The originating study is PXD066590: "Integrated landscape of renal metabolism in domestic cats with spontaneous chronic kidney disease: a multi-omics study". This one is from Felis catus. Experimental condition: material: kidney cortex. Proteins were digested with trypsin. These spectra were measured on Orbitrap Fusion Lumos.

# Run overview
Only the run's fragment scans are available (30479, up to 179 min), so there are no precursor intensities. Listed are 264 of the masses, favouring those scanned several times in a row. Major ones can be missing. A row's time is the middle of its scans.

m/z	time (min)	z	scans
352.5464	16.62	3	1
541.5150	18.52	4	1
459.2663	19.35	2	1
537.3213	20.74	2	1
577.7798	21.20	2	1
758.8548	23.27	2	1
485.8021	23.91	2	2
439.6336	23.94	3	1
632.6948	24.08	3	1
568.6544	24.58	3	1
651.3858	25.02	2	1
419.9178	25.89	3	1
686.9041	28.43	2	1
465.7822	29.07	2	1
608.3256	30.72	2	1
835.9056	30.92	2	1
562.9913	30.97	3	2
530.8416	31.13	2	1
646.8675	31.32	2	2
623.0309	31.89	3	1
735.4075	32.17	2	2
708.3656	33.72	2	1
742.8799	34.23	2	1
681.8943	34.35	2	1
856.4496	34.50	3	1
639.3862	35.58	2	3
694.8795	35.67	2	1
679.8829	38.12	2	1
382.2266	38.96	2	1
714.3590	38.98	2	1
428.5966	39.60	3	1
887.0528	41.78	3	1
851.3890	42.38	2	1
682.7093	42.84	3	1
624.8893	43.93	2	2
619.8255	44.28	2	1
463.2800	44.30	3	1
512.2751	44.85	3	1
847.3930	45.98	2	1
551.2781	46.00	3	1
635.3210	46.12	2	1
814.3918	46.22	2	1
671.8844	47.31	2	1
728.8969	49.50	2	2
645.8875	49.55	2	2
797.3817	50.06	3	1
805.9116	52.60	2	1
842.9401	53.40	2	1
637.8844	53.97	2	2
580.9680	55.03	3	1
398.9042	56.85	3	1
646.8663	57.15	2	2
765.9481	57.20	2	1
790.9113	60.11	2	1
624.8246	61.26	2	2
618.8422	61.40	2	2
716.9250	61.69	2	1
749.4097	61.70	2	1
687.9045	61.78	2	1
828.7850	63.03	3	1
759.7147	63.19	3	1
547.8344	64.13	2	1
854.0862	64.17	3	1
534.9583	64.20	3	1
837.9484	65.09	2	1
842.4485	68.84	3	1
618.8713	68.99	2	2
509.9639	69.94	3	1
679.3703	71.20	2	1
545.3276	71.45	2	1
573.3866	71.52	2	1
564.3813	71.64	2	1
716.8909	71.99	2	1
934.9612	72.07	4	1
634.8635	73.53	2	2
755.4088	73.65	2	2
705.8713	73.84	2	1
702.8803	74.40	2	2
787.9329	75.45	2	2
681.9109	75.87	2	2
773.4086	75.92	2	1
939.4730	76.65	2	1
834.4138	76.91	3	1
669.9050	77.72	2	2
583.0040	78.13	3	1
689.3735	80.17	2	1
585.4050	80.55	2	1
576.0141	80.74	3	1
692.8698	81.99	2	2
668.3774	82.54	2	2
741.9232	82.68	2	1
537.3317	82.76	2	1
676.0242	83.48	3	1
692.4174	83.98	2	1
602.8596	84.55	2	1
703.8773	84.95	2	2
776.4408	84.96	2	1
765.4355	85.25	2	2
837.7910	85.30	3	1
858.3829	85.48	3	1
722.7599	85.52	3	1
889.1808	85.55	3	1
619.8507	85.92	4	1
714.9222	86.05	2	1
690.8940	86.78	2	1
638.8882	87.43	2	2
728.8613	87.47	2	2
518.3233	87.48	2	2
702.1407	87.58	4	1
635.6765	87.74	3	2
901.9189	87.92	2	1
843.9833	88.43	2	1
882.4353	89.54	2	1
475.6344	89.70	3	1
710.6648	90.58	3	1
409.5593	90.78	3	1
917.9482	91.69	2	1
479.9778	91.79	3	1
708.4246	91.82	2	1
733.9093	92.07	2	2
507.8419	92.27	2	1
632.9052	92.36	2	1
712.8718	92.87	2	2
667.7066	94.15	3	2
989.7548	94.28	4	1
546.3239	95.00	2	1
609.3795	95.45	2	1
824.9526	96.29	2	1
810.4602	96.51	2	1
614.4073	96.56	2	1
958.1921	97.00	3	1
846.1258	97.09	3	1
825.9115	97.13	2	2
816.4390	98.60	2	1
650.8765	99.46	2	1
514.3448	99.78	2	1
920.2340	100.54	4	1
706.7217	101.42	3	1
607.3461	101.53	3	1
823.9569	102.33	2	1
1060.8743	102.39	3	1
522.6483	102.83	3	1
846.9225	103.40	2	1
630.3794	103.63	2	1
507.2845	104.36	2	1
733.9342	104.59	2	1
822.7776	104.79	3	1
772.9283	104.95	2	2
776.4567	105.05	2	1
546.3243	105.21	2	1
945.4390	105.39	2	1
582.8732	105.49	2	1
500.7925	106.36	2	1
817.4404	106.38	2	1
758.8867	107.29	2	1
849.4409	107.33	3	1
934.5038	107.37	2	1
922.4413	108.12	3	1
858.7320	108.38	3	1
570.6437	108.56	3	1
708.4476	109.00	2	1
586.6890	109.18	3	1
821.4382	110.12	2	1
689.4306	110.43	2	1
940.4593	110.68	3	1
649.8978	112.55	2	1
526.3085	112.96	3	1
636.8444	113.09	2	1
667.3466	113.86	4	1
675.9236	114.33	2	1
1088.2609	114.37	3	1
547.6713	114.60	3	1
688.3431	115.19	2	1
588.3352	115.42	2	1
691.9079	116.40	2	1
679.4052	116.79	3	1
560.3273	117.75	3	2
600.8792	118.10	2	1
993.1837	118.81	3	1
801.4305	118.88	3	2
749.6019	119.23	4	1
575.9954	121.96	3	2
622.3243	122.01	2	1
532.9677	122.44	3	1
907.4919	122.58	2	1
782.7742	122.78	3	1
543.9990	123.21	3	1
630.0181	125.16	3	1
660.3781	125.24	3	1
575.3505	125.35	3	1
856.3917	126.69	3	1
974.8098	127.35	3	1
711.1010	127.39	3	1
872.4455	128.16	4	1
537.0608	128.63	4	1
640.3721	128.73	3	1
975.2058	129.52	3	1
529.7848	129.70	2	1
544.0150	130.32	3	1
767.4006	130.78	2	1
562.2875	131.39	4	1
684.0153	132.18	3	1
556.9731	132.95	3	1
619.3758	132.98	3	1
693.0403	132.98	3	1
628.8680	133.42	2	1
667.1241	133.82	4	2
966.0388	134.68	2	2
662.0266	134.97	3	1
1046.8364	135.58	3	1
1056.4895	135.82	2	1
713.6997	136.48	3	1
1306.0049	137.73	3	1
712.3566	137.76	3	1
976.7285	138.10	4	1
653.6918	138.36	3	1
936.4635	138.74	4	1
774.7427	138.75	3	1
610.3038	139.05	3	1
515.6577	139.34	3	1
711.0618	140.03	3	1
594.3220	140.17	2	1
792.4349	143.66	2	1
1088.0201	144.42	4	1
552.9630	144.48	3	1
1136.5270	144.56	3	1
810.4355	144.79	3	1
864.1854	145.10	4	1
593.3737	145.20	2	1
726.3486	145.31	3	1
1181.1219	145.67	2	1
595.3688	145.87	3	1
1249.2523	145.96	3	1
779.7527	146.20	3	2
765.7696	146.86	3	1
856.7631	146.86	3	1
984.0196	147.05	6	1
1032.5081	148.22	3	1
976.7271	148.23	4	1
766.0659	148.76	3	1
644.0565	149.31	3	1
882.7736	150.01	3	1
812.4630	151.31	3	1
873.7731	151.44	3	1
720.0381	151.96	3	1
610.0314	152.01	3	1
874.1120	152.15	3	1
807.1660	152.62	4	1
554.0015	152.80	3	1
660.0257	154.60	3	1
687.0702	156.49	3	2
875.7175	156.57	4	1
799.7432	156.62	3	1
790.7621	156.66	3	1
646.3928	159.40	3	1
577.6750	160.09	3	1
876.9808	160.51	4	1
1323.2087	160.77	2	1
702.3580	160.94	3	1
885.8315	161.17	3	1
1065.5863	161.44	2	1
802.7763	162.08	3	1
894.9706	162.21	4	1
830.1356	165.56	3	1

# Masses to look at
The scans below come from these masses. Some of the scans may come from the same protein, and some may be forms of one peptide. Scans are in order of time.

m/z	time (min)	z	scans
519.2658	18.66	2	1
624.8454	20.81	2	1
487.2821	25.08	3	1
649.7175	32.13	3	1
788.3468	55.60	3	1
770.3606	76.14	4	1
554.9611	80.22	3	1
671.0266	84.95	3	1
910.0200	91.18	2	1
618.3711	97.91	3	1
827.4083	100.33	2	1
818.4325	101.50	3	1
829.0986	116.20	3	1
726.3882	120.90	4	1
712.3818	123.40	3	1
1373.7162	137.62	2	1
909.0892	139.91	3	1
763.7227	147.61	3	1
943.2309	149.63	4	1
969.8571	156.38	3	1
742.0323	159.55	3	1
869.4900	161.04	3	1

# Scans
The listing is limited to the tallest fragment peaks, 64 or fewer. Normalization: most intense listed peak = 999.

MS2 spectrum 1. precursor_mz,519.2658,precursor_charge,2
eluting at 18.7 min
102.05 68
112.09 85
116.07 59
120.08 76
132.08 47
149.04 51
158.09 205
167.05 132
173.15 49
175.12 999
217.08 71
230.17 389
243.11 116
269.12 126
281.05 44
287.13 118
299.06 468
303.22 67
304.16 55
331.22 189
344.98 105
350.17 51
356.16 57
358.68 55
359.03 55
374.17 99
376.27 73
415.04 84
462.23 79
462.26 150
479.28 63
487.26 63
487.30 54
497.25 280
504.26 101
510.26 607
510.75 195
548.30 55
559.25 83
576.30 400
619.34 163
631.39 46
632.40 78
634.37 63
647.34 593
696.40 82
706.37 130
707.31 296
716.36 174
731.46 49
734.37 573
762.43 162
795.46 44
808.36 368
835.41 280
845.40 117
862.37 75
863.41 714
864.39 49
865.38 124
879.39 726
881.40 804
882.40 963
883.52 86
Sequences that fit:
1. [+229.1629]-TMNASER | 99%
Source protein: Aldehyde dehydrogenase domain-containing protein (ALDH1A1, A0ABI7Y9T4)
Fragment ions:
102.05 68 E immonium
112.09 85 R-NH3 immonium
116.07 59 ?
120.08 76 ?
132.08 47 ?
149.04 51 ?
158.09 205 y1-NH3
167.05 132 ?
173.15 49 ?
175.12 999 y1
217.08 71 int SE
230.17 389 cleaved tag
243.11 116 ?
269.12 126 ?
281.05 44 ?
287.13 118 y2-NH3
299.06 468 ?
303.22 67 a1
304.16 55 y2
331.22 189 b1
344.98 105 ?
350.17 51 ?
356.16 57 ?
358.68 55 ?
359.03 55 ?
374.17 99 y3-NH3
376.27 73 ?
415.04 84 ?
462.23 79 y4
462.26 150 b2
479.28 63 ?
487.26 63 ?
487.30 54 ?
497.25 280 ?
504.26 101 ?
510.26 607 p-H2O++
510.75 195 p-NH3++
548.30 55 a3
559.25 83 y5-NH3
576.30 400 b3
619.34 163 a4
631.39 46 ?
632.40 78 ?
634.37 63 ?
647.34 593 b4
696.40 82 ?
706.37 130 a5
707.31 296 y6
716.36 174 b5-H2O
731.46 49 ?
734.37 573 b5
762.43 162 ?
795.46 44 ?
808.36 368 ?
835.41 280 a6
845.40 117 b6-H2O
862.37 75 ?
863.41 714 b6
864.39 49 ?
865.38 124 ?
879.39 726 ?
881.40 804 ?
882.40 963 ?
883.52 86 ?

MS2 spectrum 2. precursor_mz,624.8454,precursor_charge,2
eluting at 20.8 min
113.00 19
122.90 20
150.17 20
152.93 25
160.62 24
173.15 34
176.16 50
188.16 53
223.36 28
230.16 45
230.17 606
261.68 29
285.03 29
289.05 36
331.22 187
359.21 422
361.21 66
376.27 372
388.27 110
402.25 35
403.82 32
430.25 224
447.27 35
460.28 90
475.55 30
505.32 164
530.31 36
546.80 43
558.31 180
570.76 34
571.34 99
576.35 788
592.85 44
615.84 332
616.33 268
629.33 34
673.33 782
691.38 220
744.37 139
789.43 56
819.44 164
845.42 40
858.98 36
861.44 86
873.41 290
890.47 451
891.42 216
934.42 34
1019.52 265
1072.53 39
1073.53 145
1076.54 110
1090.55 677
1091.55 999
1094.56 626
Sequences that fit:
1. [+229.1629]-EAQDAEK[+229.1629] | 99%
Source protein: NADH dehydrogenase [ubiquinone] 1 alpha subcomplex subunit 10, mitochondrial (NDUFA10, A0ABI7X5N5)
Fragment ions:
113.00 19 ?
122.90 20 ?
150.17 20 ?
152.93 25 ?
160.62 24 ?
173.15 34 ?
176.16 50 ?
188.16 53 ?
223.36 28 ?
230.16 45 ?
230.17 606 cleaved tag
261.68 29 ?
285.03 29 ?
289.05 36 ?
331.22 187 a1
359.21 422 b1
361.21 66 ?
376.27 372 y1
388.27 110 ?
402.25 35 a2
403.82 32 ?
430.25 224 b2
447.27 35 ?
460.28 90 ?
475.55 30 ?
505.32 164 y2
530.31 36 a3
546.80 43 ?
558.31 180 b3
570.76 34 ?
571.34 99 ?
576.35 788 y3
592.85 44 ?
615.84 332 p-H2O++
616.33 268 p-NH3++
629.33 34 ?
673.33 782 b4
691.38 220 y4
744.37 139 b5
789.43 56 ?
819.44 164 y5
845.42 40 a6
858.98 36 ?
861.44 86 ?
873.41 290 b6
890.47 451 y6
891.42 216 ?
934.42 34 ?
1019.52 265 ?
1072.53 39 ?
1073.53 145 ?
1076.54 110 ?
1090.55 677 ?
1091.55 999 ?
1094.56 626 ?

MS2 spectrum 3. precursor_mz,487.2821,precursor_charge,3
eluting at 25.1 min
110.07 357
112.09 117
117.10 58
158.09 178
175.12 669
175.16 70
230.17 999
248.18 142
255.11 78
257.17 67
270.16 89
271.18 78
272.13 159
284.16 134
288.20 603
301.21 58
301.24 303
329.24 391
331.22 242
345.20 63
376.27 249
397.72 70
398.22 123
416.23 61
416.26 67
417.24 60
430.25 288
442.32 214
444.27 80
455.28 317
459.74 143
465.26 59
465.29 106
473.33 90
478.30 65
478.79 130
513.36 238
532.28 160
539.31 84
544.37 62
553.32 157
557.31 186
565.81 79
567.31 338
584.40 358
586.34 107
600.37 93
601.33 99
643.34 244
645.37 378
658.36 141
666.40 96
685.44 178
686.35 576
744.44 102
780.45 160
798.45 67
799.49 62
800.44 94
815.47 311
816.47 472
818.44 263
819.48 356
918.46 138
Sequences that fit:
1. [+229.1629]-AEHINIHQLR | 99%
Source protein: SH3 domain-containing protein (HCLS1, A0ABI7YSE6)
Fragment ions:
110.07 357 H immonium
112.09 117 R-NH3 immonium
117.10 58 ?
158.09 178 y1-NH3
175.12 669 y1
175.16 70 ?
230.17 999 cleaved tag
248.18 142 ?
255.11 78 ?
257.17 67 ?
270.16 89 ?
271.18 78 y2-NH3
272.13 159 ?
284.16 134 b3++
288.20 603 y2
301.21 58 b1
301.24 303 ?
329.24 391 ?
331.22 242 ?
345.20 63 ?
376.27 249 ?
397.72 70 b5++
398.22 123 ?
416.23 61 ?
416.26 67 y3
417.24 60 ?
430.25 288 b2
442.32 214 ?
444.27 80 ?
455.28 317 ?
459.74 143 ?
465.26 59 ?
465.29 106 ?
473.33 90 ?
478.30 65 ?
478.79 130 ?
513.36 238 ?
532.28 160 ?
539.31 84 a3
544.37 62 ?
553.32 157 y4
557.31 186 ?
565.81 79 ?
567.31 338 b3
584.40 358 ?
586.34 107 ?
600.37 93 ?
601.33 99 ?
643.34 244 ?
645.37 378 ?
658.36 141 ?
666.40 96 y5
685.44 178 ?
686.35 576 ?
744.44 102 ?
780.45 160 y6
798.45 67 ?
799.49 62 ?
800.44 94 ?
815.47 311 ?
816.47 472 ?
818.44 263 ?
819.48 356 ?
918.46 138 ?

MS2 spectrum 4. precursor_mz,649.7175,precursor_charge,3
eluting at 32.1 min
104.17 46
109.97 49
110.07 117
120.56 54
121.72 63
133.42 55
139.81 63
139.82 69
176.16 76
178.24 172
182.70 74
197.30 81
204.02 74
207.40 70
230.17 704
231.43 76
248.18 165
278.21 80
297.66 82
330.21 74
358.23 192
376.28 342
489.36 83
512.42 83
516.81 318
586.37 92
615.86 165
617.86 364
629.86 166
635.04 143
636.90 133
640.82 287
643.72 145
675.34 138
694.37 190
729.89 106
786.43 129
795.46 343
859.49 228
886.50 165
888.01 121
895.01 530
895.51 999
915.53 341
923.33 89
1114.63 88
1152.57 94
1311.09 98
Sequences that fit:
1. [+229.1629]-QSTEK[+229.1629]PEEALK[+229.1629] | 99%
Source protein: A kinase-anchoring proteins AKAP-5 and AKAP-12 calmodulin (CaM)-binding domain-containing protein (AKAP12, A0ABI7Y1Y1)
Fragment ions:
104.17 46 ?
109.97 49 ?
110.07 117 ?
120.56 54 ?
121.72 63 ?
133.42 55 ?
139.81 63 ?
139.82 69 ?
176.16 76 ?
178.24 172 ?
182.70 74 ?
197.30 81 ?
204.02 74 ?
207.40 70 ?
230.17 704 cleaved tag
231.43 76 ?
248.18 165 ?
278.21 80 ?
297.66 82 ?
330.21 74 ?
358.23 192 b1
376.28 342 y1
489.36 83 y2
512.42 83 ?
516.81 318 b5++
586.37 92 ?
615.86 165 ?
617.86 364 ?
629.86 166 b7++
635.04 143 ?
636.90 133 y7++
640.82 287 ?
643.72 145 p-H2O+++
675.34 138 b4
694.37 190 b8++
729.89 106 b9++
786.43 129 b10++
795.46 343 y10++
859.49 228 ?
886.50 165 ?
888.01 121 ?
895.01 530 ?
895.51 999 ?
915.53 341 y6
923.33 89 ?
1114.63 88 ?
1152.57 94 ?
1311.09 98 ?

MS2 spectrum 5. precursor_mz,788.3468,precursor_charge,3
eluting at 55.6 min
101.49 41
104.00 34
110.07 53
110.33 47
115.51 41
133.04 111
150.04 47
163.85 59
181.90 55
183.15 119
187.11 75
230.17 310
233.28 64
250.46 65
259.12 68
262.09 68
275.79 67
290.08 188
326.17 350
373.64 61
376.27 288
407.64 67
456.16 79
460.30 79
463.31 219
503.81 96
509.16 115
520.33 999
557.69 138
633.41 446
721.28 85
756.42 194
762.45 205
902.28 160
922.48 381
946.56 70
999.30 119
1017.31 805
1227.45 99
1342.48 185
Sequences that fit:
1. HTGC[+57.0215]C[+57.0215]GDNDPIDVC[+57.0215]EIGSK[+229.1629] | 99%
Source protein: inorganic diphosphatase (PPA1, A0ABI7YW96)
Fragment ions:
101.49 41 ?
104.00 34 ?
110.07 53 H immonium
110.33 47 ?
115.51 41 ?
133.04 111 C(cam) immonium
150.04 47 ?
163.85 59 ?
181.90 55 ?
183.15 119 ?
187.11 75 ?
230.17 310 cleaved tag
233.28 64 ?
250.46 65 ?
259.12 68 ?
262.09 68 int C[+57.0215]E-CO
275.79 67 ?
290.08 188 int C[+57.0215]E
326.17 350 int DPI
373.64 61 ?
376.27 288 y1
407.64 67 ?
456.16 79 b4
460.30 79 ?
463.31 219 y2
503.81 96 ?
509.16 115 b9++
520.33 999 y3
557.69 138 b10++
633.41 446 y4
721.28 85 b13++
756.42 194 ?
762.45 205 y5
902.28 160 b8
922.48 381 y6
946.56 70 ?
999.30 119 b9-H2O
1017.31 805 b9
1227.45 99 b11
1342.48 185 b12

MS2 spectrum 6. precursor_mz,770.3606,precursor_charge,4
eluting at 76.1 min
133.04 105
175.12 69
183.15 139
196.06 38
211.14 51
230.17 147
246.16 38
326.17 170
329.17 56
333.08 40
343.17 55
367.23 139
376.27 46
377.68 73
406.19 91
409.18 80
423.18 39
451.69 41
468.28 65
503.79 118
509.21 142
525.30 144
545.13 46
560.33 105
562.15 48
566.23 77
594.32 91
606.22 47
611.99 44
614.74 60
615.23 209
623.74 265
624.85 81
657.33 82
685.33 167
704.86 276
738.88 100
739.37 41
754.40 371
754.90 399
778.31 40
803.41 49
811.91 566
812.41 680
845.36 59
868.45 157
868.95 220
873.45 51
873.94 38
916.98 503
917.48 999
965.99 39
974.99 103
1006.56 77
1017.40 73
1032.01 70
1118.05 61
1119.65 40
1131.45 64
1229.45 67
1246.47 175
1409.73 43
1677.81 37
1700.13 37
Sequences that fit:
1. [+229.1629]-HTGC[+57.0215]C[+57.0215]GDNDPIDVC[+57.0215]EIGSK[+229.1629]VC[+57.0215]AR | 99%
Source protein: inorganic diphosphatase (PPA1, A0ABI7YW96)
Fragment ions:
133.04 105 C(cam) immonium
175.12 69 y1
183.15 139 int PI-CO
196.06 38 ?
211.14 51 int PI
230.17 147 cleaved tag
246.16 38 y2
326.17 170 int DPI
329.17 56 ?
333.08 40 int C[+57.0215]GD
343.17 55 b4++
367.23 139 b1
376.27 46 ?
377.68 73 ?
406.19 91 y3
409.18 80 ?
423.18 39 b5++
451.69 41 b6++
468.28 65 b2
503.79 118 y7++
509.21 142 b7++
525.30 144 b3
545.13 46 ?
560.33 105 y8++
562.15 48 ?
566.23 77 b8++
594.32 91 ?
606.22 47 ?
611.99 44 ?
614.74 60 b9-H2O++
615.23 209 b9-NH3++
623.74 265 b9++
624.85 81 y9++
657.33 82 a4
685.33 167 b4
704.86 276 y10++
738.88 100 ?
739.37 41 ?
754.40 371 y11++
754.90 399 y11++ M+1
778.31 40 ?
803.41 49 ?
811.91 566 y12++
812.41 680 y12++ M+1
845.36 59 b5
868.45 157 y13++
868.95 220 y13++ M+1
873.45 51 ?
873.94 38 ?
916.98 503 y14++
917.48 999 y14++ M+1
965.99 39 y15-NH3++
974.99 103 ?
1006.56 77 y7
1017.40 73 b7
1032.01 70 ?
1118.05 61 ?
1119.65 40 y8
1131.45 64 b8
1229.45 67 b9-NH3
1246.47 175 b9
1409.73 43 ?
1677.81 37 ?
1700.13 37 ?

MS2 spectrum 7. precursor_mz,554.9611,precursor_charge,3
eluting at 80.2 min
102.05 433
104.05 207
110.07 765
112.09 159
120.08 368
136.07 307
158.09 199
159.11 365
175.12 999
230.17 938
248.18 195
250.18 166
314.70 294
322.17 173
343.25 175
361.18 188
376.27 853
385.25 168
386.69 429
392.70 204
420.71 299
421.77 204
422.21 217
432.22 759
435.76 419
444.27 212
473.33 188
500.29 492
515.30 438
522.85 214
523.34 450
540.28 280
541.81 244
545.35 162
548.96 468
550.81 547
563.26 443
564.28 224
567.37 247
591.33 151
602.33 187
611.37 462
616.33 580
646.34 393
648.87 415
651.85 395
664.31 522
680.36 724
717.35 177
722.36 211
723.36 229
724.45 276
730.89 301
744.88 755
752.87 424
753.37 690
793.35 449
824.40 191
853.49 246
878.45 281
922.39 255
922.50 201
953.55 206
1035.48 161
Sequences that fit:
1. [+229.1629]-IRELEETMAGER | 99%
Source protein: Lamin B2 (LMNB2, A0ABI7YKX7)
Fragment ions:
102.05 433 E immonium
104.05 207 M immonium
110.07 765 ?
112.09 159 R-NH3 immonium
120.08 368 ?
136.07 307 ?
158.09 199 y1-NH3
159.11 365 ?
175.12 999 y1
230.17 938 cleaved tag
248.18 195 ?
250.18 166 b2++
314.70 294 b3++
322.17 173 ?
343.25 175 b1
361.18 188 y3
376.27 853 ?
385.25 168 ?
386.69 429 ?
392.70 204 ?
420.71 299 ?
421.77 204 ?
422.21 217 ?
432.22 759 y4
435.76 419 b5++
444.27 212 ?
473.33 188 ?
500.29 492 b6++
515.30 438 ?
522.85 214 ?
523.34 450 ?
540.28 280 ?
541.81 244 b7-H2O++
545.35 162 ?
548.96 468 p-H2O+++
550.81 547 b7++
563.26 443 y5
564.28 224 ?
567.37 247 ?
591.33 151 ?
602.33 187 ?
611.37 462 b3-NH3
616.33 580 b8++
646.34 393 ?
648.87 415 ?
651.85 395 b9++
664.31 522 y6
680.36 724 b10++
717.35 177 ?
722.36 211 ?
723.36 229 ?
724.45 276 b4-NH3
730.89 301 ?
744.88 755 b11++
752.87 424 ?
753.37 690 ?
793.35 449 y7
824.40 191 ?
853.49 246 b5-NH3
878.45 281 ?
922.39 255 y8
922.50 201 ?
953.55 206 ?
1035.48 161 y9

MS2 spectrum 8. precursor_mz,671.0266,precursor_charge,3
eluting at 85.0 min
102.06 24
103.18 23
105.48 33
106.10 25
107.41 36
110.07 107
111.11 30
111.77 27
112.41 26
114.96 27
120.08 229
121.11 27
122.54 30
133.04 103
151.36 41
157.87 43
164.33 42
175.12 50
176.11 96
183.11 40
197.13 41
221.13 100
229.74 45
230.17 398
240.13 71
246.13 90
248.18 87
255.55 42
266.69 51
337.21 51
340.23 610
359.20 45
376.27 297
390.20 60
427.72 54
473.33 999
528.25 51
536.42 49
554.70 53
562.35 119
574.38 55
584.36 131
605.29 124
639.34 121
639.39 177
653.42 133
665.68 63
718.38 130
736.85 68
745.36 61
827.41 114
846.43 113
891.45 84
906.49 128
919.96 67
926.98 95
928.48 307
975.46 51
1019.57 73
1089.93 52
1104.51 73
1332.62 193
Sequences that fit:
1. [+229.1629]-C[+57.0215]QSLQEELDFRK[+229.1629] | 99%
Source protein: Lamin B2 (LMNB2, A0ABI7YKX7)
Fragment ions:
102.06 24 E immonium
103.18 23 ?
105.48 33 ?
106.10 25 ?
107.41 36 ?
110.07 107 ?
111.11 30 ?
111.77 27 ?
112.41 26 ?
114.96 27 ?
120.08 229 F immonium
121.11 27 ?
122.54 30 ?
133.04 103 C(cam) immonium
151.36 41 ?
157.87 43 ?
164.33 42 ?
175.12 50 ?
176.11 96 ?
183.11 40 ?
197.13 41 ?
221.13 100 ?
229.74 45 ?
230.17 398 cleaved tag
240.13 71 ?
246.13 90 ?
248.18 87 ?
255.55 42 ?
266.69 51 y2++
337.21 51 ?
340.23 610 y3++
359.20 45 ?
376.27 297 y1
390.20 60 b1
427.72 54 ?
473.33 999 ?
528.25 51 ?
536.42 49 ?
554.70 53 ?
562.35 119 ?
574.38 55 ?
584.36 131 ?
605.29 124 b3
639.34 121 ?
639.39 177 ?
653.42 133 ?
665.68 63 ?
718.38 130 b4
736.85 68 ?
745.36 61 ?
827.41 114 ?
846.43 113 b5
891.45 84 ?
906.49 128 ?
919.96 67 ?
926.98 95 ?
928.48 307 ?
975.46 51 b6
1019.57 73 y6-NH3
1089.93 52 ?
1104.51 73 b7
1332.62 193 b9

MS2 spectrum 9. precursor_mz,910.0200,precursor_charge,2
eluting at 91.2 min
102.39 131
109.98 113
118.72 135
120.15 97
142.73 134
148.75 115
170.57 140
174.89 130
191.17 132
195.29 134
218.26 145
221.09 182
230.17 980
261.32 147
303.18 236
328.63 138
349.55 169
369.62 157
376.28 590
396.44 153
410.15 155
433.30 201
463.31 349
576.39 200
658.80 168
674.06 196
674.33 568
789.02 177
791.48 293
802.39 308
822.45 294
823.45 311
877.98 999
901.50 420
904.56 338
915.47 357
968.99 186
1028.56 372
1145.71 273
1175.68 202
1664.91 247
Sequences that fit:
1. [+229.1629]-SNQDQILTNLSK[+229.1629] | 99%
Source protein: Procollagen C-endopeptidase enhancer (PCOLCE, A0ABI7W876)
Fragment ions:
102.39 131 ?
109.98 113 ?
118.72 135 ?
120.15 97 ?
142.73 134 ?
148.75 115 ?
170.57 140 ?
174.89 130 ?
191.17 132 ?
195.29 134 ?
218.26 145 ?
221.09 182 ?
230.17 980 cleaved tag
261.32 147 ?
303.18 236 ?
328.63 138 ?
349.55 169 ?
369.62 157 ?
376.28 590 y1
396.44 153 ?
410.15 155 ?
433.30 201 ?
463.31 349 y2
576.39 200 y3
658.80 168 ?
674.06 196 ?
674.33 568 b4
789.02 177 ?
791.48 293 y5
802.39 308 b5
822.45 294 ?
823.45 311 ?
877.98 999 ?
901.50 420 p-NH3++
904.56 338 y6
915.47 357 b6
968.99 186 ?
1028.56 372 b7
1145.71 273 y8
1175.68 202 ?
1664.91 247 ?

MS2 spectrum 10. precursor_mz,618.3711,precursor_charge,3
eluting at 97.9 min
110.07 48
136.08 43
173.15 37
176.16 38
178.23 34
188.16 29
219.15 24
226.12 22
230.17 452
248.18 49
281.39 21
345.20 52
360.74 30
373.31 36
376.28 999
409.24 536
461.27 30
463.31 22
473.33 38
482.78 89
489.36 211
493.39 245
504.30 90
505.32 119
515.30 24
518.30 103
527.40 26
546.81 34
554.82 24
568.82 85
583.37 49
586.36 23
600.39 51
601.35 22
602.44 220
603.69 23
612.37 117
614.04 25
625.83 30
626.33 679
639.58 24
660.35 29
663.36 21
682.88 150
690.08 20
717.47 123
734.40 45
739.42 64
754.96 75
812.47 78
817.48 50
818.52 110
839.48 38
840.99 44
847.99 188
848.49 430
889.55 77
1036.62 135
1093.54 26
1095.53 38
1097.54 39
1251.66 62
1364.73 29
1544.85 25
Sequences that fit:
1. [+229.1629]-DK[+229.1629]DFATDIIK[+229.1629] | 99%
Source protein: inorganic diphosphatase (PPA1, A0ABI7YW96)
Fragment ions:
110.07 48 ?
136.08 43 ?
173.15 37 ?
176.16 38 ?
178.23 34 ?
188.16 29 ?
219.15 24 ?
226.12 22 ?
230.17 452 cleaved tag
248.18 49 ?
281.39 21 ?
345.20 52 b1
360.74 30 ?
373.31 36 ?
376.28 999 y1
409.24 536 b3++
461.27 30 ?
463.31 22 ?
473.33 38 ?
482.78 89 b4++
489.36 211 y2
493.39 245 ?
504.30 90 ?
505.32 119 ?
515.30 24 ?
518.30 103 b5++
527.40 26 ?
546.81 34 ?
554.82 24 ?
568.82 85 b6++
583.37 49 ?
586.36 23 ?
600.39 51 ?
601.35 22 ?
602.44 220 y3
603.69 23 ?
612.37 117 p-H2O+++
614.04 25 ?
625.83 30 ?
626.33 679 b7++
639.58 24 ?
660.35 29 ?
663.36 21 ?
682.88 150 b8++
690.08 20 ?
717.47 123 y4
734.40 45 ?
739.42 64 b9++
754.96 75 y9++
812.47 78 ?
817.48 50 b3
818.52 110 y5
839.48 38 ?
840.99 44 ?
847.99 188 ?
848.49 430 ?
889.55 77 y6
1036.62 135 y7
1093.54 26 ?
1095.53 38 ?
1097.54 39 ?
1251.66 62 b7
1364.73 29 b8
1544.85 25 ?

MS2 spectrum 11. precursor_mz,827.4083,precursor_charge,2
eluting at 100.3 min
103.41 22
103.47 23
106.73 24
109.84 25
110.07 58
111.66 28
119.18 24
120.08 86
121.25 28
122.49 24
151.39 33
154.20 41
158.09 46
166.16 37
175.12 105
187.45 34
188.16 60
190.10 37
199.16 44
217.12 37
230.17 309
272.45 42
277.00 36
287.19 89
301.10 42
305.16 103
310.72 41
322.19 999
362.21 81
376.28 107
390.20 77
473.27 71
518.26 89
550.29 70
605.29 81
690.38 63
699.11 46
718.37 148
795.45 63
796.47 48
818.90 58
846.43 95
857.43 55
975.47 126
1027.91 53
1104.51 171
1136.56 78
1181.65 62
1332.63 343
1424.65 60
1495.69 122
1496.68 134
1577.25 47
Compared with scan 8, the neutral mass is about 357.26 Da lighter. Recurring here: that scan's b1, b3, b4, b5, b6, b7 and b9.
Sequences that fit:
1. [+229.1629]-C[+57.0215]QSLQEELDFR | 99%
Source protein: Lamin B2 (LMNB2, A0ABI7YKX7)
Fragment ions:
103.41 22 ?
103.47 23 ?
106.73 24 ?
109.84 25 ?
110.07 58 ?
111.66 28 ?
119.18 24 ?
120.08 86 F immonium
121.25 28 ?
122.49 24 ?
151.39 33 ?
154.20 41 ?
158.09 46 y1-NH3
166.16 37 ?
175.12 105 y1
187.45 34 ?
188.16 60 ?
190.10 37 ?
199.16 44 ?
217.12 37 ?
230.17 309 cleaved tag
272.45 42 ?
277.00 36 ?
287.19 89 ?
301.10 42 ?
305.16 103 y2-NH3
310.72 41 ?
322.19 999 y2
362.21 81 a1
376.28 107 ?
390.20 77 b1
473.27 71 ?
518.26 89 b2
550.29 70 y4
605.29 81 b3
690.38 63 a4
699.11 46 ?
718.37 148 b4
795.45 63 ?
796.47 48 ?
818.90 58 p-NH3++
846.43 95 b5
857.43 55 ?
975.47 126 b6
1027.91 53 ?
1104.51 171 b7
1136.56 78 y9
1181.65 62 ?
1332.63 343 b9
1424.65 60 ?
1495.69 122 ?
1496.68 134 ?
1577.25 47 ?

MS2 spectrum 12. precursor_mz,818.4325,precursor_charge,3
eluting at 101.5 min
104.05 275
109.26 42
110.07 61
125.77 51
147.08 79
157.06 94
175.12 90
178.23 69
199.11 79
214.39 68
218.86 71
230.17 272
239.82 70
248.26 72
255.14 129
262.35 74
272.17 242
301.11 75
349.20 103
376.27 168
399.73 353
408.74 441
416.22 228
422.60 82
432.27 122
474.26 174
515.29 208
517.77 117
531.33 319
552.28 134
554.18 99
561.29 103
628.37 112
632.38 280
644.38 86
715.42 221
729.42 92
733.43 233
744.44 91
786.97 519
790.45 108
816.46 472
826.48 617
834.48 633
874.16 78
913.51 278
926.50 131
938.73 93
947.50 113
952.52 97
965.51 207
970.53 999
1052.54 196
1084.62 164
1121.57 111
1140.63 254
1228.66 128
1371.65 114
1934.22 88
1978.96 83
Sequences that fit:
1. [+229.1629]-TTVTTTMSSSSGLGSPTIVGSPR | 99%
Source protein: MARVEL domain-containing protein (MYADM, A0ABI7YKD4)
Fragment ions:
104.05 275 M immonium
109.26 42 ?
110.07 61 ?
125.77 51 ?
147.08 79 ?
157.06 94 ?
175.12 90 y1
178.23 69 ?
199.11 79 int PT
214.39 68 ?
218.86 71 ?
230.17 272 cleaved tag
239.82 70 ?
248.26 72 ?
255.14 129 y2-NH3
262.35 74 ?
272.17 242 y2
301.11 75 ?
349.20 103 ?
376.27 168 ?
399.73 353 ?
408.74 441 ?
416.22 228 y4
422.60 82 ?
432.27 122 b2
474.26 174 ?
515.29 208 y5
517.77 117 ?
531.33 319 b3
552.28 134 ?
554.18 99 ?
561.29 103 ?
628.37 112 y6
632.38 280 b4
644.38 86 ?
715.42 221 b5-H2O
729.42 92 y7
733.43 233 b5
744.44 91 ?
786.97 519 ?
790.45 108 ?
816.46 472 b6-H2O
826.48 617 y8
834.48 633 b6
874.16 78 ?
913.51 278 y9
926.50 131 ?
938.73 93 ?
947.50 113 b7-H2O
952.52 97 y10-H2O
965.51 207 b7
970.53 999 y10
1052.54 196 b8
1084.62 164 ?
1121.57 111 b9-H2O
1140.63 254 y12
1228.66 128 ?
1371.65 114 ?
1934.22 88 ?
1978.96 83 ?

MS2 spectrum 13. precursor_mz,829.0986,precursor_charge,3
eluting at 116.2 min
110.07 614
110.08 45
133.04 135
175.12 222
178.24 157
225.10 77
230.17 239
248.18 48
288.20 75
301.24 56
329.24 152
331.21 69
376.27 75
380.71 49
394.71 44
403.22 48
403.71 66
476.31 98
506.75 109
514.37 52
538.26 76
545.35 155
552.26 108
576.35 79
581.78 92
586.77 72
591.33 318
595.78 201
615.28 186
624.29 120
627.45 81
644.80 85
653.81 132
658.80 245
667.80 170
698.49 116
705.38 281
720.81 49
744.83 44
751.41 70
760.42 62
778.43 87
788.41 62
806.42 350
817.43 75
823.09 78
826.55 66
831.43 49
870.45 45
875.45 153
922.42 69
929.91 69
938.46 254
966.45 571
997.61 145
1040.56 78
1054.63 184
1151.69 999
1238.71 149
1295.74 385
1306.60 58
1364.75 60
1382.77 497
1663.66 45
Sequences that fit:
1. [+229.1629]-VFDNTC[+57.0215]HSGSPGGNQALLLLR | 99%
Source protein: PROP1-like PPR domain-containing protein (LRPPRC, A0ABI7XU63)
Fragment ions:
110.07 614 H immonium
110.08 45 ?
133.04 135 C(cam) immonium
175.12 222 y1
178.24 157 ?
225.10 77 int HS
230.17 239 cleaved tag
248.18 48 ?
288.20 75 y2
301.24 56 a1
329.24 152 b1
331.21 69 ?
376.27 75 ?
380.71 49 ?
394.71 44 ?
403.22 48 ?
403.71 66 ?
476.31 98 b2
506.75 109 ?
514.37 52 y4
538.26 76 ?
545.35 155 ?
552.26 108 b7++
576.35 79 y11++
581.78 92 ?
586.77 72 b8-H2O++
591.33 318 b3
595.78 201 b8++
615.28 186 b9-H2O++
624.29 120 b9++
627.45 81 y5
644.80 85 ?
653.81 132 ?
658.80 245 b10-H2O++
667.80 170 b10++
698.49 116 y6
705.38 281 b4
720.81 49 ?
744.83 44 b12++
751.41 70 y15-H2O++
760.42 62 y15++
778.43 87 a5
788.41 62 b5-H2O
806.42 350 b5
817.43 75 ?
823.09 78 p-H2O+++
826.55 66 y7
831.43 49 y16-H2O++
870.45 45 ?
875.45 153 ?
922.42 69 ?
929.91 69 b16++
938.46 254 a6
966.45 571 b6
997.61 145 y9
1040.56 78 ?
1054.63 184 y10
1151.69 999 y11
1238.71 149 y12
1295.74 385 y13
1306.60 58 ?
1364.75 60 y14-H2O
1382.77 497 y14
1663.66 45 ?

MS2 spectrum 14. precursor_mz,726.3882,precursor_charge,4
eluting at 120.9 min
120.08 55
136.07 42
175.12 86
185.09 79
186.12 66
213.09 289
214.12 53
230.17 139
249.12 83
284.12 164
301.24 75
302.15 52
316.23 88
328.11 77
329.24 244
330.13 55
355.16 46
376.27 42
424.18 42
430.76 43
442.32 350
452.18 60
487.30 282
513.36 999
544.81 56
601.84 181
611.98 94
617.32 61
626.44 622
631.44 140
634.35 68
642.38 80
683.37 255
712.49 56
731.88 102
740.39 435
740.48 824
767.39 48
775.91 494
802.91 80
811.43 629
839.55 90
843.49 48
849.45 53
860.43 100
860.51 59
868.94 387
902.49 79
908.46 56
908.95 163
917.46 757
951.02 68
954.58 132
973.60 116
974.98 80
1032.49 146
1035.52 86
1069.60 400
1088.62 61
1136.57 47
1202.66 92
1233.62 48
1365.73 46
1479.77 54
Sequences that fit:
1. [+229.1629]-VIAINVDDPDAANYNDINDVK[+229.1629]R | 99%
Source protein: inorganic diphosphatase (PPA1, A0ABI7YW96)
Fragment ions:
120.08 55 ?
136.07 42 Y immonium
175.12 86 y1
185.09 79 int DP-CO
186.12 66 int NV-CO
213.09 289 int DP
214.12 53 int NV
230.17 139 cleaved tag
249.12 83 ?
284.12 164 int PDA
301.24 75 a1
302.15 52 ?
316.23 88 y3++
328.11 77 int DDP
329.24 244 b1
330.13 55 int VDD
355.16 46 int PDAA
376.27 42 ?
424.18 42 ?
430.76 43 y5++
442.32 350 b2
452.18 60 ?
487.30 282 y6++
513.36 999 b3
544.81 56 y7++
601.84 181 y8++
611.98 94 y14+++
617.32 61 ?
626.44 622 b4
631.44 140 y3
634.35 68 ?
642.38 80 ?
683.37 255 y9++
712.49 56 a5
731.88 102 y10-NH3++
740.39 435 y10++
740.48 824 b5
767.39 48 y11-NH3++
775.91 494 y11++
802.91 80 y12-NH3++
811.43 629 y12++
839.55 90 b6
843.49 48 y5-NH3
849.45 53 ?
860.43 100 y13-NH3++
860.51 59 y5
868.94 387 y13++
902.49 79 ?
908.46 56 y14-H2O++
908.95 163 y14-NH3++
917.46 757 y14++
951.02 68 ?
954.58 132 b7
973.60 116 y6
974.98 80 y15++
1032.49 146 y16++
1035.52 86 ?
1069.60 400 b8
1088.62 61 y7
1136.57 47 ?
1202.66 92 y8
1233.62 48 ?
1365.73 46 y9
1479.77 54 y10

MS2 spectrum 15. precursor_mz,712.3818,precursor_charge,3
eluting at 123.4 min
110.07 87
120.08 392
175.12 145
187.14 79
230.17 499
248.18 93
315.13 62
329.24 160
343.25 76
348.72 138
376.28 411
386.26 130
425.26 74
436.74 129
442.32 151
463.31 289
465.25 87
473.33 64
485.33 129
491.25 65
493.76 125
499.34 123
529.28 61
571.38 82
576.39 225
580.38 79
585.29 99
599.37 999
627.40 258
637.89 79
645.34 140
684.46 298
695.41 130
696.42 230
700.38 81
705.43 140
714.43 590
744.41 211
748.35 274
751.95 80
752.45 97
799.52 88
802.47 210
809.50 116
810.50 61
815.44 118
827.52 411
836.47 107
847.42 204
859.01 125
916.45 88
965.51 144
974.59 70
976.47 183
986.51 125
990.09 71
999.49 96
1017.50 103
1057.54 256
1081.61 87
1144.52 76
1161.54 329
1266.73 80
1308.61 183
Sequences that fit:
1. [+229.1629]-NDSVVAGGGAIEMELSK[+229.1629] | 90%
Source protein: T-complex protein 1 subunit eta (CCT7, A0ABI7X8I1)
Fragment ions:
110.07 87 ?
120.08 392 ?
175.12 145 ?
187.14 79 ?
230.17 499 cleaved tag
248.18 93 ?
315.13 62 ?
329.24 160 ?
343.25 76 ?
348.72 138 ?
376.28 411 y1
386.26 130 ?
425.26 74 ?
436.74 129 ?
442.32 151 ?
463.31 289 y2
465.25 87 ?
473.33 64 ?
485.33 129 ?
491.25 65 ?
493.76 125 ?
499.34 123 ?
529.28 61 ?
571.38 82 ?
576.39 225 y3
580.38 79 ?
585.29 99 ?
599.37 999 ?
627.40 258 ?
637.89 79 ?
645.34 140 b4
684.46 298 ?
695.41 130 ?
696.42 230 ?
700.38 81 ?
705.43 140 y4
714.43 590 ?
744.41 211 b5
748.35 274 ?
751.95 80 ?
752.45 97 ?
799.52 88 ?
802.47 210 ?
809.50 116 ?
810.50 61 ?
815.44 118 b6
827.52 411 ?
836.47 107 y5
847.42 204 ?
859.01 125 ?
916.45 88 ?
965.51 144 y6
974.59 70 ?
976.47 183 ?
986.51 125 b9
990.09 71 ?
999.49 96 ?
1017.50 103 ?
1057.54 256 b10
1081.61 87 ?
1144.52 76 ?
1161.54 329 ?
1266.73 80 ?
1308.61 183 ?

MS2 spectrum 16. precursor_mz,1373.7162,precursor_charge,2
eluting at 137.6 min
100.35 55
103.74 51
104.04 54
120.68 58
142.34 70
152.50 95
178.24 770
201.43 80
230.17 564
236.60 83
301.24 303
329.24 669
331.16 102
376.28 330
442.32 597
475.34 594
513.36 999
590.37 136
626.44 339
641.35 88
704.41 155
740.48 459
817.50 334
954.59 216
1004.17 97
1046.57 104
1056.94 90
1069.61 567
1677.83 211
Relative to scan 14, this peptide measures about 156.11 Da lighter. The peaks in common include scan 14's b1, b2, b3, b4, b5, b7 and b8. Moved by the same mass: that scan's y3 to 475.34 (y2 here), y5 to 704.41 (y4 here), y6 to 817.50 (y5 here), y8 to 1046.57 (y7 here).
Sequences that fit:
1. [+229.1629]-VIAINVDDPDAANYNDINDVK[+229.1629] | 99%
Source protein: inorganic diphosphatase (PPA1, A0ABI7YW96)
Fragment ions:
100.35 55 ?
103.74 51 ?
104.04 54 ?
120.68 58 ?
142.34 70 ?
152.50 95 ?
178.24 770 ?
201.43 80 ?
230.17 564 cleaved tag
236.60 83 ?
301.24 303 a1
329.24 669 b1
331.16 102 ?
376.28 330 y1
442.32 597 b2
475.34 594 y2
513.36 999 b3
590.37 136 y3
626.44 339 b4
641.35 88 ?
704.41 155 y4
740.48 459 b5
817.50 334 y5
954.59 216 b7
1004.17 97 ?
1046.57 104 y7
1056.94 90 ?
1069.61 567 b8
1677.83 211 y13

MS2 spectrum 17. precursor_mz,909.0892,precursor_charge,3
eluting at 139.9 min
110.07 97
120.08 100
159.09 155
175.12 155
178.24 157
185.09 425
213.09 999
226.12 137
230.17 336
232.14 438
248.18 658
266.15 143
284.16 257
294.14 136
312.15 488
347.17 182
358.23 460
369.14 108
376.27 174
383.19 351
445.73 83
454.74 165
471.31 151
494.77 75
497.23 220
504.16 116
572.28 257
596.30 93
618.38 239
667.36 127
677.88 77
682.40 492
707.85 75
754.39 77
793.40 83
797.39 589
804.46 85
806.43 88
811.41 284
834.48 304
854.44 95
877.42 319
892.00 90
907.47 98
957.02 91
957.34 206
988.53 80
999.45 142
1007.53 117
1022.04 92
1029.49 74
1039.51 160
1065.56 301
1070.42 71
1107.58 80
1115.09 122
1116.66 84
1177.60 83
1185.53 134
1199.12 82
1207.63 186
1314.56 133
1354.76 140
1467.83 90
Sequences that fit:
1. [+229.1629]-QPPDSGPMC[+57.0215]DLLWSDPQPQN[+0.9840]GR | 99%
Source protein: Serine/threonine-protein phosphatase (PPP5C, A0ABI8A694)
Fragment ions:
110.07 97 ?
120.08 100 ?
159.09 155 W immonium
175.12 155 y1
178.24 157 ?
185.09 425 ?
213.09 999 ?
226.12 137 ?
230.17 336 cleaved tag
232.14 438 y2
248.18 658 ?
266.15 143 ?
284.16 257 ?
294.14 136 ?
312.15 488 ?
347.17 182 y3
358.23 460 b1
369.14 108 ?
376.27 174 ?
383.19 351 ?
445.73 83 ?
454.74 165 ?
471.31 151 ?
494.77 75 ?
497.23 220 ?
504.16 116 int PMC[+57.0215]D
572.28 257 y5
596.30 93 ?
618.38 239 ?
667.36 127 b4
677.88 77 ?
682.40 492 ?
707.85 75 ?
754.39 77 b5
793.40 83 b6-H2O
797.39 589 y7
804.46 85 ?
806.43 88 ?
811.41 284 b6
834.48 304 ?
854.44 95 ?
877.42 319 ?
892.00 90 ?
907.47 98 ?
957.02 91 ?
957.34 206 ?
988.53 80 ?
999.45 142 y9
1007.53 117 ?
1022.04 92 ?
1029.49 74 ?
1039.51 160 b8
1065.56 301 ?
1070.42 71 ?
1107.58 80 ?
1115.09 122 ?
1116.66 84 ?
1177.60 83 ?
1185.53 134 y10
1199.12 82 ?
1207.63 186 ?
1314.56 133 b10
1354.76 140 ?
1467.83 90 ?

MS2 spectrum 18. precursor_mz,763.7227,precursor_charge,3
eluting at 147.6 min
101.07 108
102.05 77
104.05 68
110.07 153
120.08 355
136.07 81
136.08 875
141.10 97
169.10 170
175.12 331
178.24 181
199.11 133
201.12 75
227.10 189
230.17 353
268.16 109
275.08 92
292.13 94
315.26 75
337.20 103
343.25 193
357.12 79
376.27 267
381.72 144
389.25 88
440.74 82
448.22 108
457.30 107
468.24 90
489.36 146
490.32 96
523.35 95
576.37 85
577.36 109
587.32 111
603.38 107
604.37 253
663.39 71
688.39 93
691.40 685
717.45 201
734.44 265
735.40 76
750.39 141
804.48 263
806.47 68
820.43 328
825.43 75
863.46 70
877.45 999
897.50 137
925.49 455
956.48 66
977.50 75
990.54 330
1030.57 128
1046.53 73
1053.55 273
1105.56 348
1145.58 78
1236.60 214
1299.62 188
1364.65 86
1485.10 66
Sequences that fit:
1. [+229.1629]-LFSNAYQMDLGGC[+57.0215]ITTLR | 99%
Source protein: Aldehyde dehydrogenase domain-containing protein (ALDH1A1, A0ABI7Y9T4)
Fragment ions:
101.07 108 Q immonium
102.05 77 ?
104.05 68 M immonium
110.07 153 ?
120.08 355 F immonium
136.07 81 ?
136.08 875 Y immonium
141.10 97 ?
169.10 170 ?
175.12 331 y1
178.24 181 ?
199.11 133 ?
201.12 75 ?
227.10 189 ?
230.17 353 cleaved tag
268.16 109 ?
275.08 92 int GGC[+57.0215]
292.13 94 int YQ
315.26 75 a1
337.20 103 ?
343.25 193 b1
357.12 79 ?
376.27 267 ?
381.72 144 ?
389.25 88 y3
440.74 82 ?
448.22 108 ?
457.30 107 ?
468.24 90 ?
489.36 146 ?
490.32 96 b2
523.35 95 ?
576.37 85 ?
577.36 109 b3
587.32 111 ?
603.38 107 y5
604.37 253 ?
663.39 71 ?
688.39 93 ?
691.40 685 b4
717.45 201 ?
734.44 265 ?
735.40 76 ?
750.39 141 ?
804.48 263 ?
806.47 68 ?
820.43 328 y7
825.43 75 ?
863.46 70 ?
877.45 999 y8
897.50 137 a6
925.49 455 b6
956.48 66 ?
977.50 75 ?
990.54 330 y9
1030.57 128 ?
1046.53 73 ?
1053.55 273 b7
1105.56 348 y10
1145.58 78 ?
1236.60 214 y11
1299.62 188 b9
1364.65 86 y12
1485.10 66 ?

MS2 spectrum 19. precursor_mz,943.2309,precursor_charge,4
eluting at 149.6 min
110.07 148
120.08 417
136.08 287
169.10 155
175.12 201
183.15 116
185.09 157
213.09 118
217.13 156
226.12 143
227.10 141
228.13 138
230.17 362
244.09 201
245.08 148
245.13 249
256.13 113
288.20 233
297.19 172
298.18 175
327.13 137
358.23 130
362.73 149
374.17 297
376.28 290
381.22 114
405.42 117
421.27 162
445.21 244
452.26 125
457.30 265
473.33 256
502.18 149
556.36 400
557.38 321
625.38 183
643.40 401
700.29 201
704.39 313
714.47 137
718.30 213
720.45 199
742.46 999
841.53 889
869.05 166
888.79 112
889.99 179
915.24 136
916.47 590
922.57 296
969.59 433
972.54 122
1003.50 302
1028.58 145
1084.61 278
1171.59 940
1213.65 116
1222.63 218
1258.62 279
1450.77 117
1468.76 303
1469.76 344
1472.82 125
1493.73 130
Sequences that fit:
1. [+229.1629]-QVVSVVQDEEAGLPFEAGSEPLSPASPDSVTELR at M+1 | 99%
Source protein: PH domain-containing protein (NIBAN2, A0ABI7ZUD5)
Fragment ions:
110.07 148 ?
120.08 417 F immonium
136.08 287 ?
169.10 155 int PA
175.12 201 y1
183.15 116 ?
185.09 157 int SP
213.09 118 int PD
217.13 156 int PF-CO
226.12 143 ?
227.10 141 int EP
228.13 138 int VQ
230.17 362 cleaved tag
244.09 201 int QD
245.08 148 int DE
245.13 249 int PF
256.13 113 int SPA
288.20 233 y2
297.19 172 ?
298.18 175 int PLS
327.13 137 ?
358.23 130 b1
362.73 149 ?
374.17 297 int PFE
376.28 290 ?
381.22 114 ?
405.42 117 ?
421.27 162 ?
445.21 244 int PFEA
452.26 125 ?
457.30 265 b2
473.33 256 ?
502.18 149 int QDEE
556.36 400 b3
557.38 321 ?
625.38 183 b4-H2O
643.40 401 b4
700.29 201 ?
704.39 313 y6
714.47 137 a5
718.30 213 ?
720.45 199 ?
742.46 999 b5
841.53 889 b6
869.05 166 ?
888.79 112 ?
889.99 179 ?
915.24 136 ?
916.47 590 y8
922.57 296 ?
969.59 433 b7
972.54 122 ?
1003.50 302 y9
1028.58 145 ?
1084.61 278 b8
1171.59 940 y11
1213.65 116 b9
1222.63 218 ?
1258.62 279 y12
1450.77 117 ?
1468.76 303 y14
1469.76 344 y14 M+1
1472.82 125 ?
1493.73 130 ?

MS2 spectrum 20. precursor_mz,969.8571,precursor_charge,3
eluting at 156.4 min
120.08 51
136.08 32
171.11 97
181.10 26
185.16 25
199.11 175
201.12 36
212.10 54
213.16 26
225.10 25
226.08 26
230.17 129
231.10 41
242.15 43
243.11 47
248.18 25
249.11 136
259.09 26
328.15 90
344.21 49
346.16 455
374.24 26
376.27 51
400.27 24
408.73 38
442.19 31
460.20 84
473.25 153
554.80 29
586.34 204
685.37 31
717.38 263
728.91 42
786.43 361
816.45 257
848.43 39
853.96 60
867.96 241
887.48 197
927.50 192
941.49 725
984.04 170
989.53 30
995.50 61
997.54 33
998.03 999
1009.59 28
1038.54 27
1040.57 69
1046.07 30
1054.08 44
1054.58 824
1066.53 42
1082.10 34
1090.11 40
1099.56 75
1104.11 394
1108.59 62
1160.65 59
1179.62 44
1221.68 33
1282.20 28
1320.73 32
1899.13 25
Sequences that fit: unidentified

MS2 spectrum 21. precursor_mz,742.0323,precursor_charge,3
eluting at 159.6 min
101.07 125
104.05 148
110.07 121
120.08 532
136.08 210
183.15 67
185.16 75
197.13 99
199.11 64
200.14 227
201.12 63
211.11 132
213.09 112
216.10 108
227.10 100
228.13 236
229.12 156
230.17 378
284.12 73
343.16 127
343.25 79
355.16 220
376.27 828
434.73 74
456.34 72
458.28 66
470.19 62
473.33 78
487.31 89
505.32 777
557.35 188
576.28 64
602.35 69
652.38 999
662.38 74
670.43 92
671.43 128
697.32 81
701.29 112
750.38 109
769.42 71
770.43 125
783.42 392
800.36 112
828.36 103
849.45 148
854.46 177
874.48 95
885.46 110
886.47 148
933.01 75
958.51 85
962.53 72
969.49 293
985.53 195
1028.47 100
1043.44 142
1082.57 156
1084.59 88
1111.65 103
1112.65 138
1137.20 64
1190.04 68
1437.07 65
Sequences that fit:
1. NLDPEQMSQVLDAMFEK[+229.1629] | 99%
Source protein: Cyclic nucleotide-binding domain-containing protein (PRKAR2B, A0ABI7XAI9)
Fragment ions:
101.07 125 Q immonium
104.05 148 M immonium
110.07 121 ?
120.08 532 F immonium
136.08 210 ?
183.15 67 ?
185.16 75 ?
197.13 99 ?
199.11 64 int PE-CO
200.14 227 a2
201.12 63 int LD-CO
211.11 132 b2-NH3
213.09 112 int DP
216.10 108 int SQ
227.10 100 int PE
228.13 236 b2
229.12 156 int LD
230.17 378 cleaved tag
284.12 73 ?
343.16 127 b3
343.25 79 ?
355.16 220 int PEQ
376.27 828 y1
434.73 74 ?
456.34 72 ?
458.28 66 ?
470.19 62 int DPEQ
473.33 78 ?
487.31 89 y2-H2O
505.32 777 y2
557.35 188 ?
576.28 64 ?
602.35 69 ?
652.38 999 y3
662.38 74 ?
670.43 92 ?
671.43 128 ?
697.32 81 b6
701.29 112 int PEQMSQ
750.38 109 ?
769.42 71 ?
770.43 125 ?
783.42 392 y4
800.36 112 a7
828.36 103 b7
849.45 148 ?
854.46 177 y5
874.48 95 ?
885.46 110 ?
886.47 148 ?
933.01 75 ?
958.51 85 ?
962.53 72 ?
969.49 293 y6
985.53 195 ?
1028.47 100 ?
1043.44 142 b9
1082.57 156 y7
1084.59 88 ?
1111.65 103 ?
1112.65 138 ?
1137.20 64 ?
1190.04 68 ?
1437.07 65 ?

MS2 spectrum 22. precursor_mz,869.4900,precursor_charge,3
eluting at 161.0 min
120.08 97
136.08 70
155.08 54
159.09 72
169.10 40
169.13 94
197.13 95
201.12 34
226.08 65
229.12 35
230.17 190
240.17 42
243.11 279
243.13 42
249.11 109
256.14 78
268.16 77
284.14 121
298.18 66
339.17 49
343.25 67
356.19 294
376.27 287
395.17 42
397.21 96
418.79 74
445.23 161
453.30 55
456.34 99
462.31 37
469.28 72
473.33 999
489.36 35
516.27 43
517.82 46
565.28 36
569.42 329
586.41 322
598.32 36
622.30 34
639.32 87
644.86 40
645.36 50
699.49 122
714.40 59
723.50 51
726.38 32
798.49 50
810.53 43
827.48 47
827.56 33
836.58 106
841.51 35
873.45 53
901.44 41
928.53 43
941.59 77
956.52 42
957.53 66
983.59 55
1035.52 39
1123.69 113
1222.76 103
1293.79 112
Sequences that fit:
1. NQLIEQFPGIEPWLNQILPK[+229.1629] | 99%
Source protein: Malignant T-cell-amplified sequence (MCTS1, A0ABI7XMZ8)
Fragment ions:
120.08 97 F immonium
136.08 70 ?
155.08 54 int PG
159.09 72 W immonium
169.10 40 ?
169.13 94 ?
197.13 95 ?
201.12 34 ?
226.08 65 b2-NH3
229.12 35 ?
230.17 190 cleaved tag
240.17 42 ?
243.11 279 b2
243.13 42 int IE
249.11 109 ?
256.14 78 int PW-CO
268.16 77 int PGI
284.14 121 int PW
298.18 66 ?
339.17 49 b3-NH3
343.25 67 ?
356.19 294 b3
376.27 287 y1
395.17 42 ?
397.21 96 int PGIE
418.79 74 ?
445.23 161 ?
453.30 55 ?
456.34 99 ?
462.31 37 ?
469.28 72 b4
473.33 999 y2
489.36 35 ?
516.27 43 ?
517.82 46 ?
565.28 36 ?
569.42 329 ?
586.41 322 y3
598.32 36 b5
622.30 34 ?
639.32 87 int PWLNQ
644.86 40 ?
645.36 50 ?
699.49 122 y4
714.40 59 ?
723.50 51 ?
726.38 32 b6
798.49 50 ?
810.53 43 y5-NH3
827.48 47 ?
827.56 33 y5
836.58 106 ?
841.51 35 ?
873.45 53 b7
901.44 41 ?
928.53 43 ?
941.59 77 y6
956.52 42 ?
957.53 66 ?
983.59 55 ?
1035.52 39 ?
1123.69 113 ?
1222.76 103 ?
1293.79 112 ?

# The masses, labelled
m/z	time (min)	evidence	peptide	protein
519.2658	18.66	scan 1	[+229.1629]-TMNASER	ALDH1A1
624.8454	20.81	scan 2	[+229.1629]-EAQDAEK[+229.1629]	NDUFA10
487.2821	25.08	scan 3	[+229.1629]-AEHINIHQLR	HCLS1
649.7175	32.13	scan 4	[+229.1629]-QSTEK[+229.1629]PEEALK[+229.1629]	AKAP12
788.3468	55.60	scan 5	HTGC[+57.0215]C[+57.0215]GDNDPIDVC[+57.0215]EIGSK[+229.1629]	PPA1
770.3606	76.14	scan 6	[+229.1629]-HTGC[+57.0215]C[+57.0215]GDNDPIDVC[+57.0215]EIGSK[+229.1629]VC[+57.0215]AR	PPA1
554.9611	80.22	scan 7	[+229.1629]-IRELEETMAGER	LMNB2
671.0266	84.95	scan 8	[+229.1629]-C[+57.0215]QSLQEELDFRK[+229.1629]	LMNB2
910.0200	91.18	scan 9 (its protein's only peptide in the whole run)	[+229.1629]-SNQDQILTNLSK[+229.1629]	PCOLCE (rests on one peptide)
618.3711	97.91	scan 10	[+229.1629]-DK[+229.1629]DFATDIIK[+229.1629]	PPA1
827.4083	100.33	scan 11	[+229.1629]-C[+57.0215]QSLQEELDFR	LMNB2
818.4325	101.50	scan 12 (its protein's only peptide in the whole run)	[+229.1629]-TTVTTTMSSSSGLGSPTIVGSPR	MYADM (rests on one peptide)
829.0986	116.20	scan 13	[+229.1629]-VFDNTC[+57.0215]HSGSPGGNQALLLLR	LRPPRC
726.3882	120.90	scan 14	[+229.1629]-VIAINVDDPDAANYNDINDVK[+229.1629]R	PPA1
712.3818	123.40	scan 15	[+229.1629]-NDSVVAGGGAIEMELSK[+229.1629]	CCT7
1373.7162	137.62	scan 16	[+229.1629]-VIAINVDDPDAANYNDINDVK[+229.1629]	PPA1
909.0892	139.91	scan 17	[+229.1629]-QPPDSGPMC[+57.0215]DLLWSDPQPQN[+0.9840]GR	PPP5C
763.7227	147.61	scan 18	[+229.1629]-LFSNAYQMDLGGC[+57.0215]ITTLR	ALDH1A1
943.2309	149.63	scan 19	[+229.1629]-QVVSVVQDEEAGLPFEAGSEPLSPASPDSVTELR at M+1	NIBAN2
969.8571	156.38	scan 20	unknown	-
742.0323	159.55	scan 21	NLDPEQMSQVLDAMFEK[+229.1629]	PRKAR2B
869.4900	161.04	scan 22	NQLIEQFPGIEPWLNQILPK[+229.1629]	MCTS1

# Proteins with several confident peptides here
- Scans 1 and 18: 2 peptides of Aldehyde dehydrogenase domain-containing protein (ALDH1A1, A0ABI7Y9T4). These scans cover residues 79-85 and 114-131 of its 501 residues.
- Scans 5, 6, 10, 14 and 16: 5 peptides of inorganic diphosphatase (PPA1, A0ABI7YW96). These scans cover residues 110-132, 156-177 and 212-221 of its 289 residues.
- Scans 7, 8 and 11: 3 peptides of Lamin B2 (LMNB2, A0ABI7YKX7). These scans cover residues 224-235 and 347-358 of its 704 residues.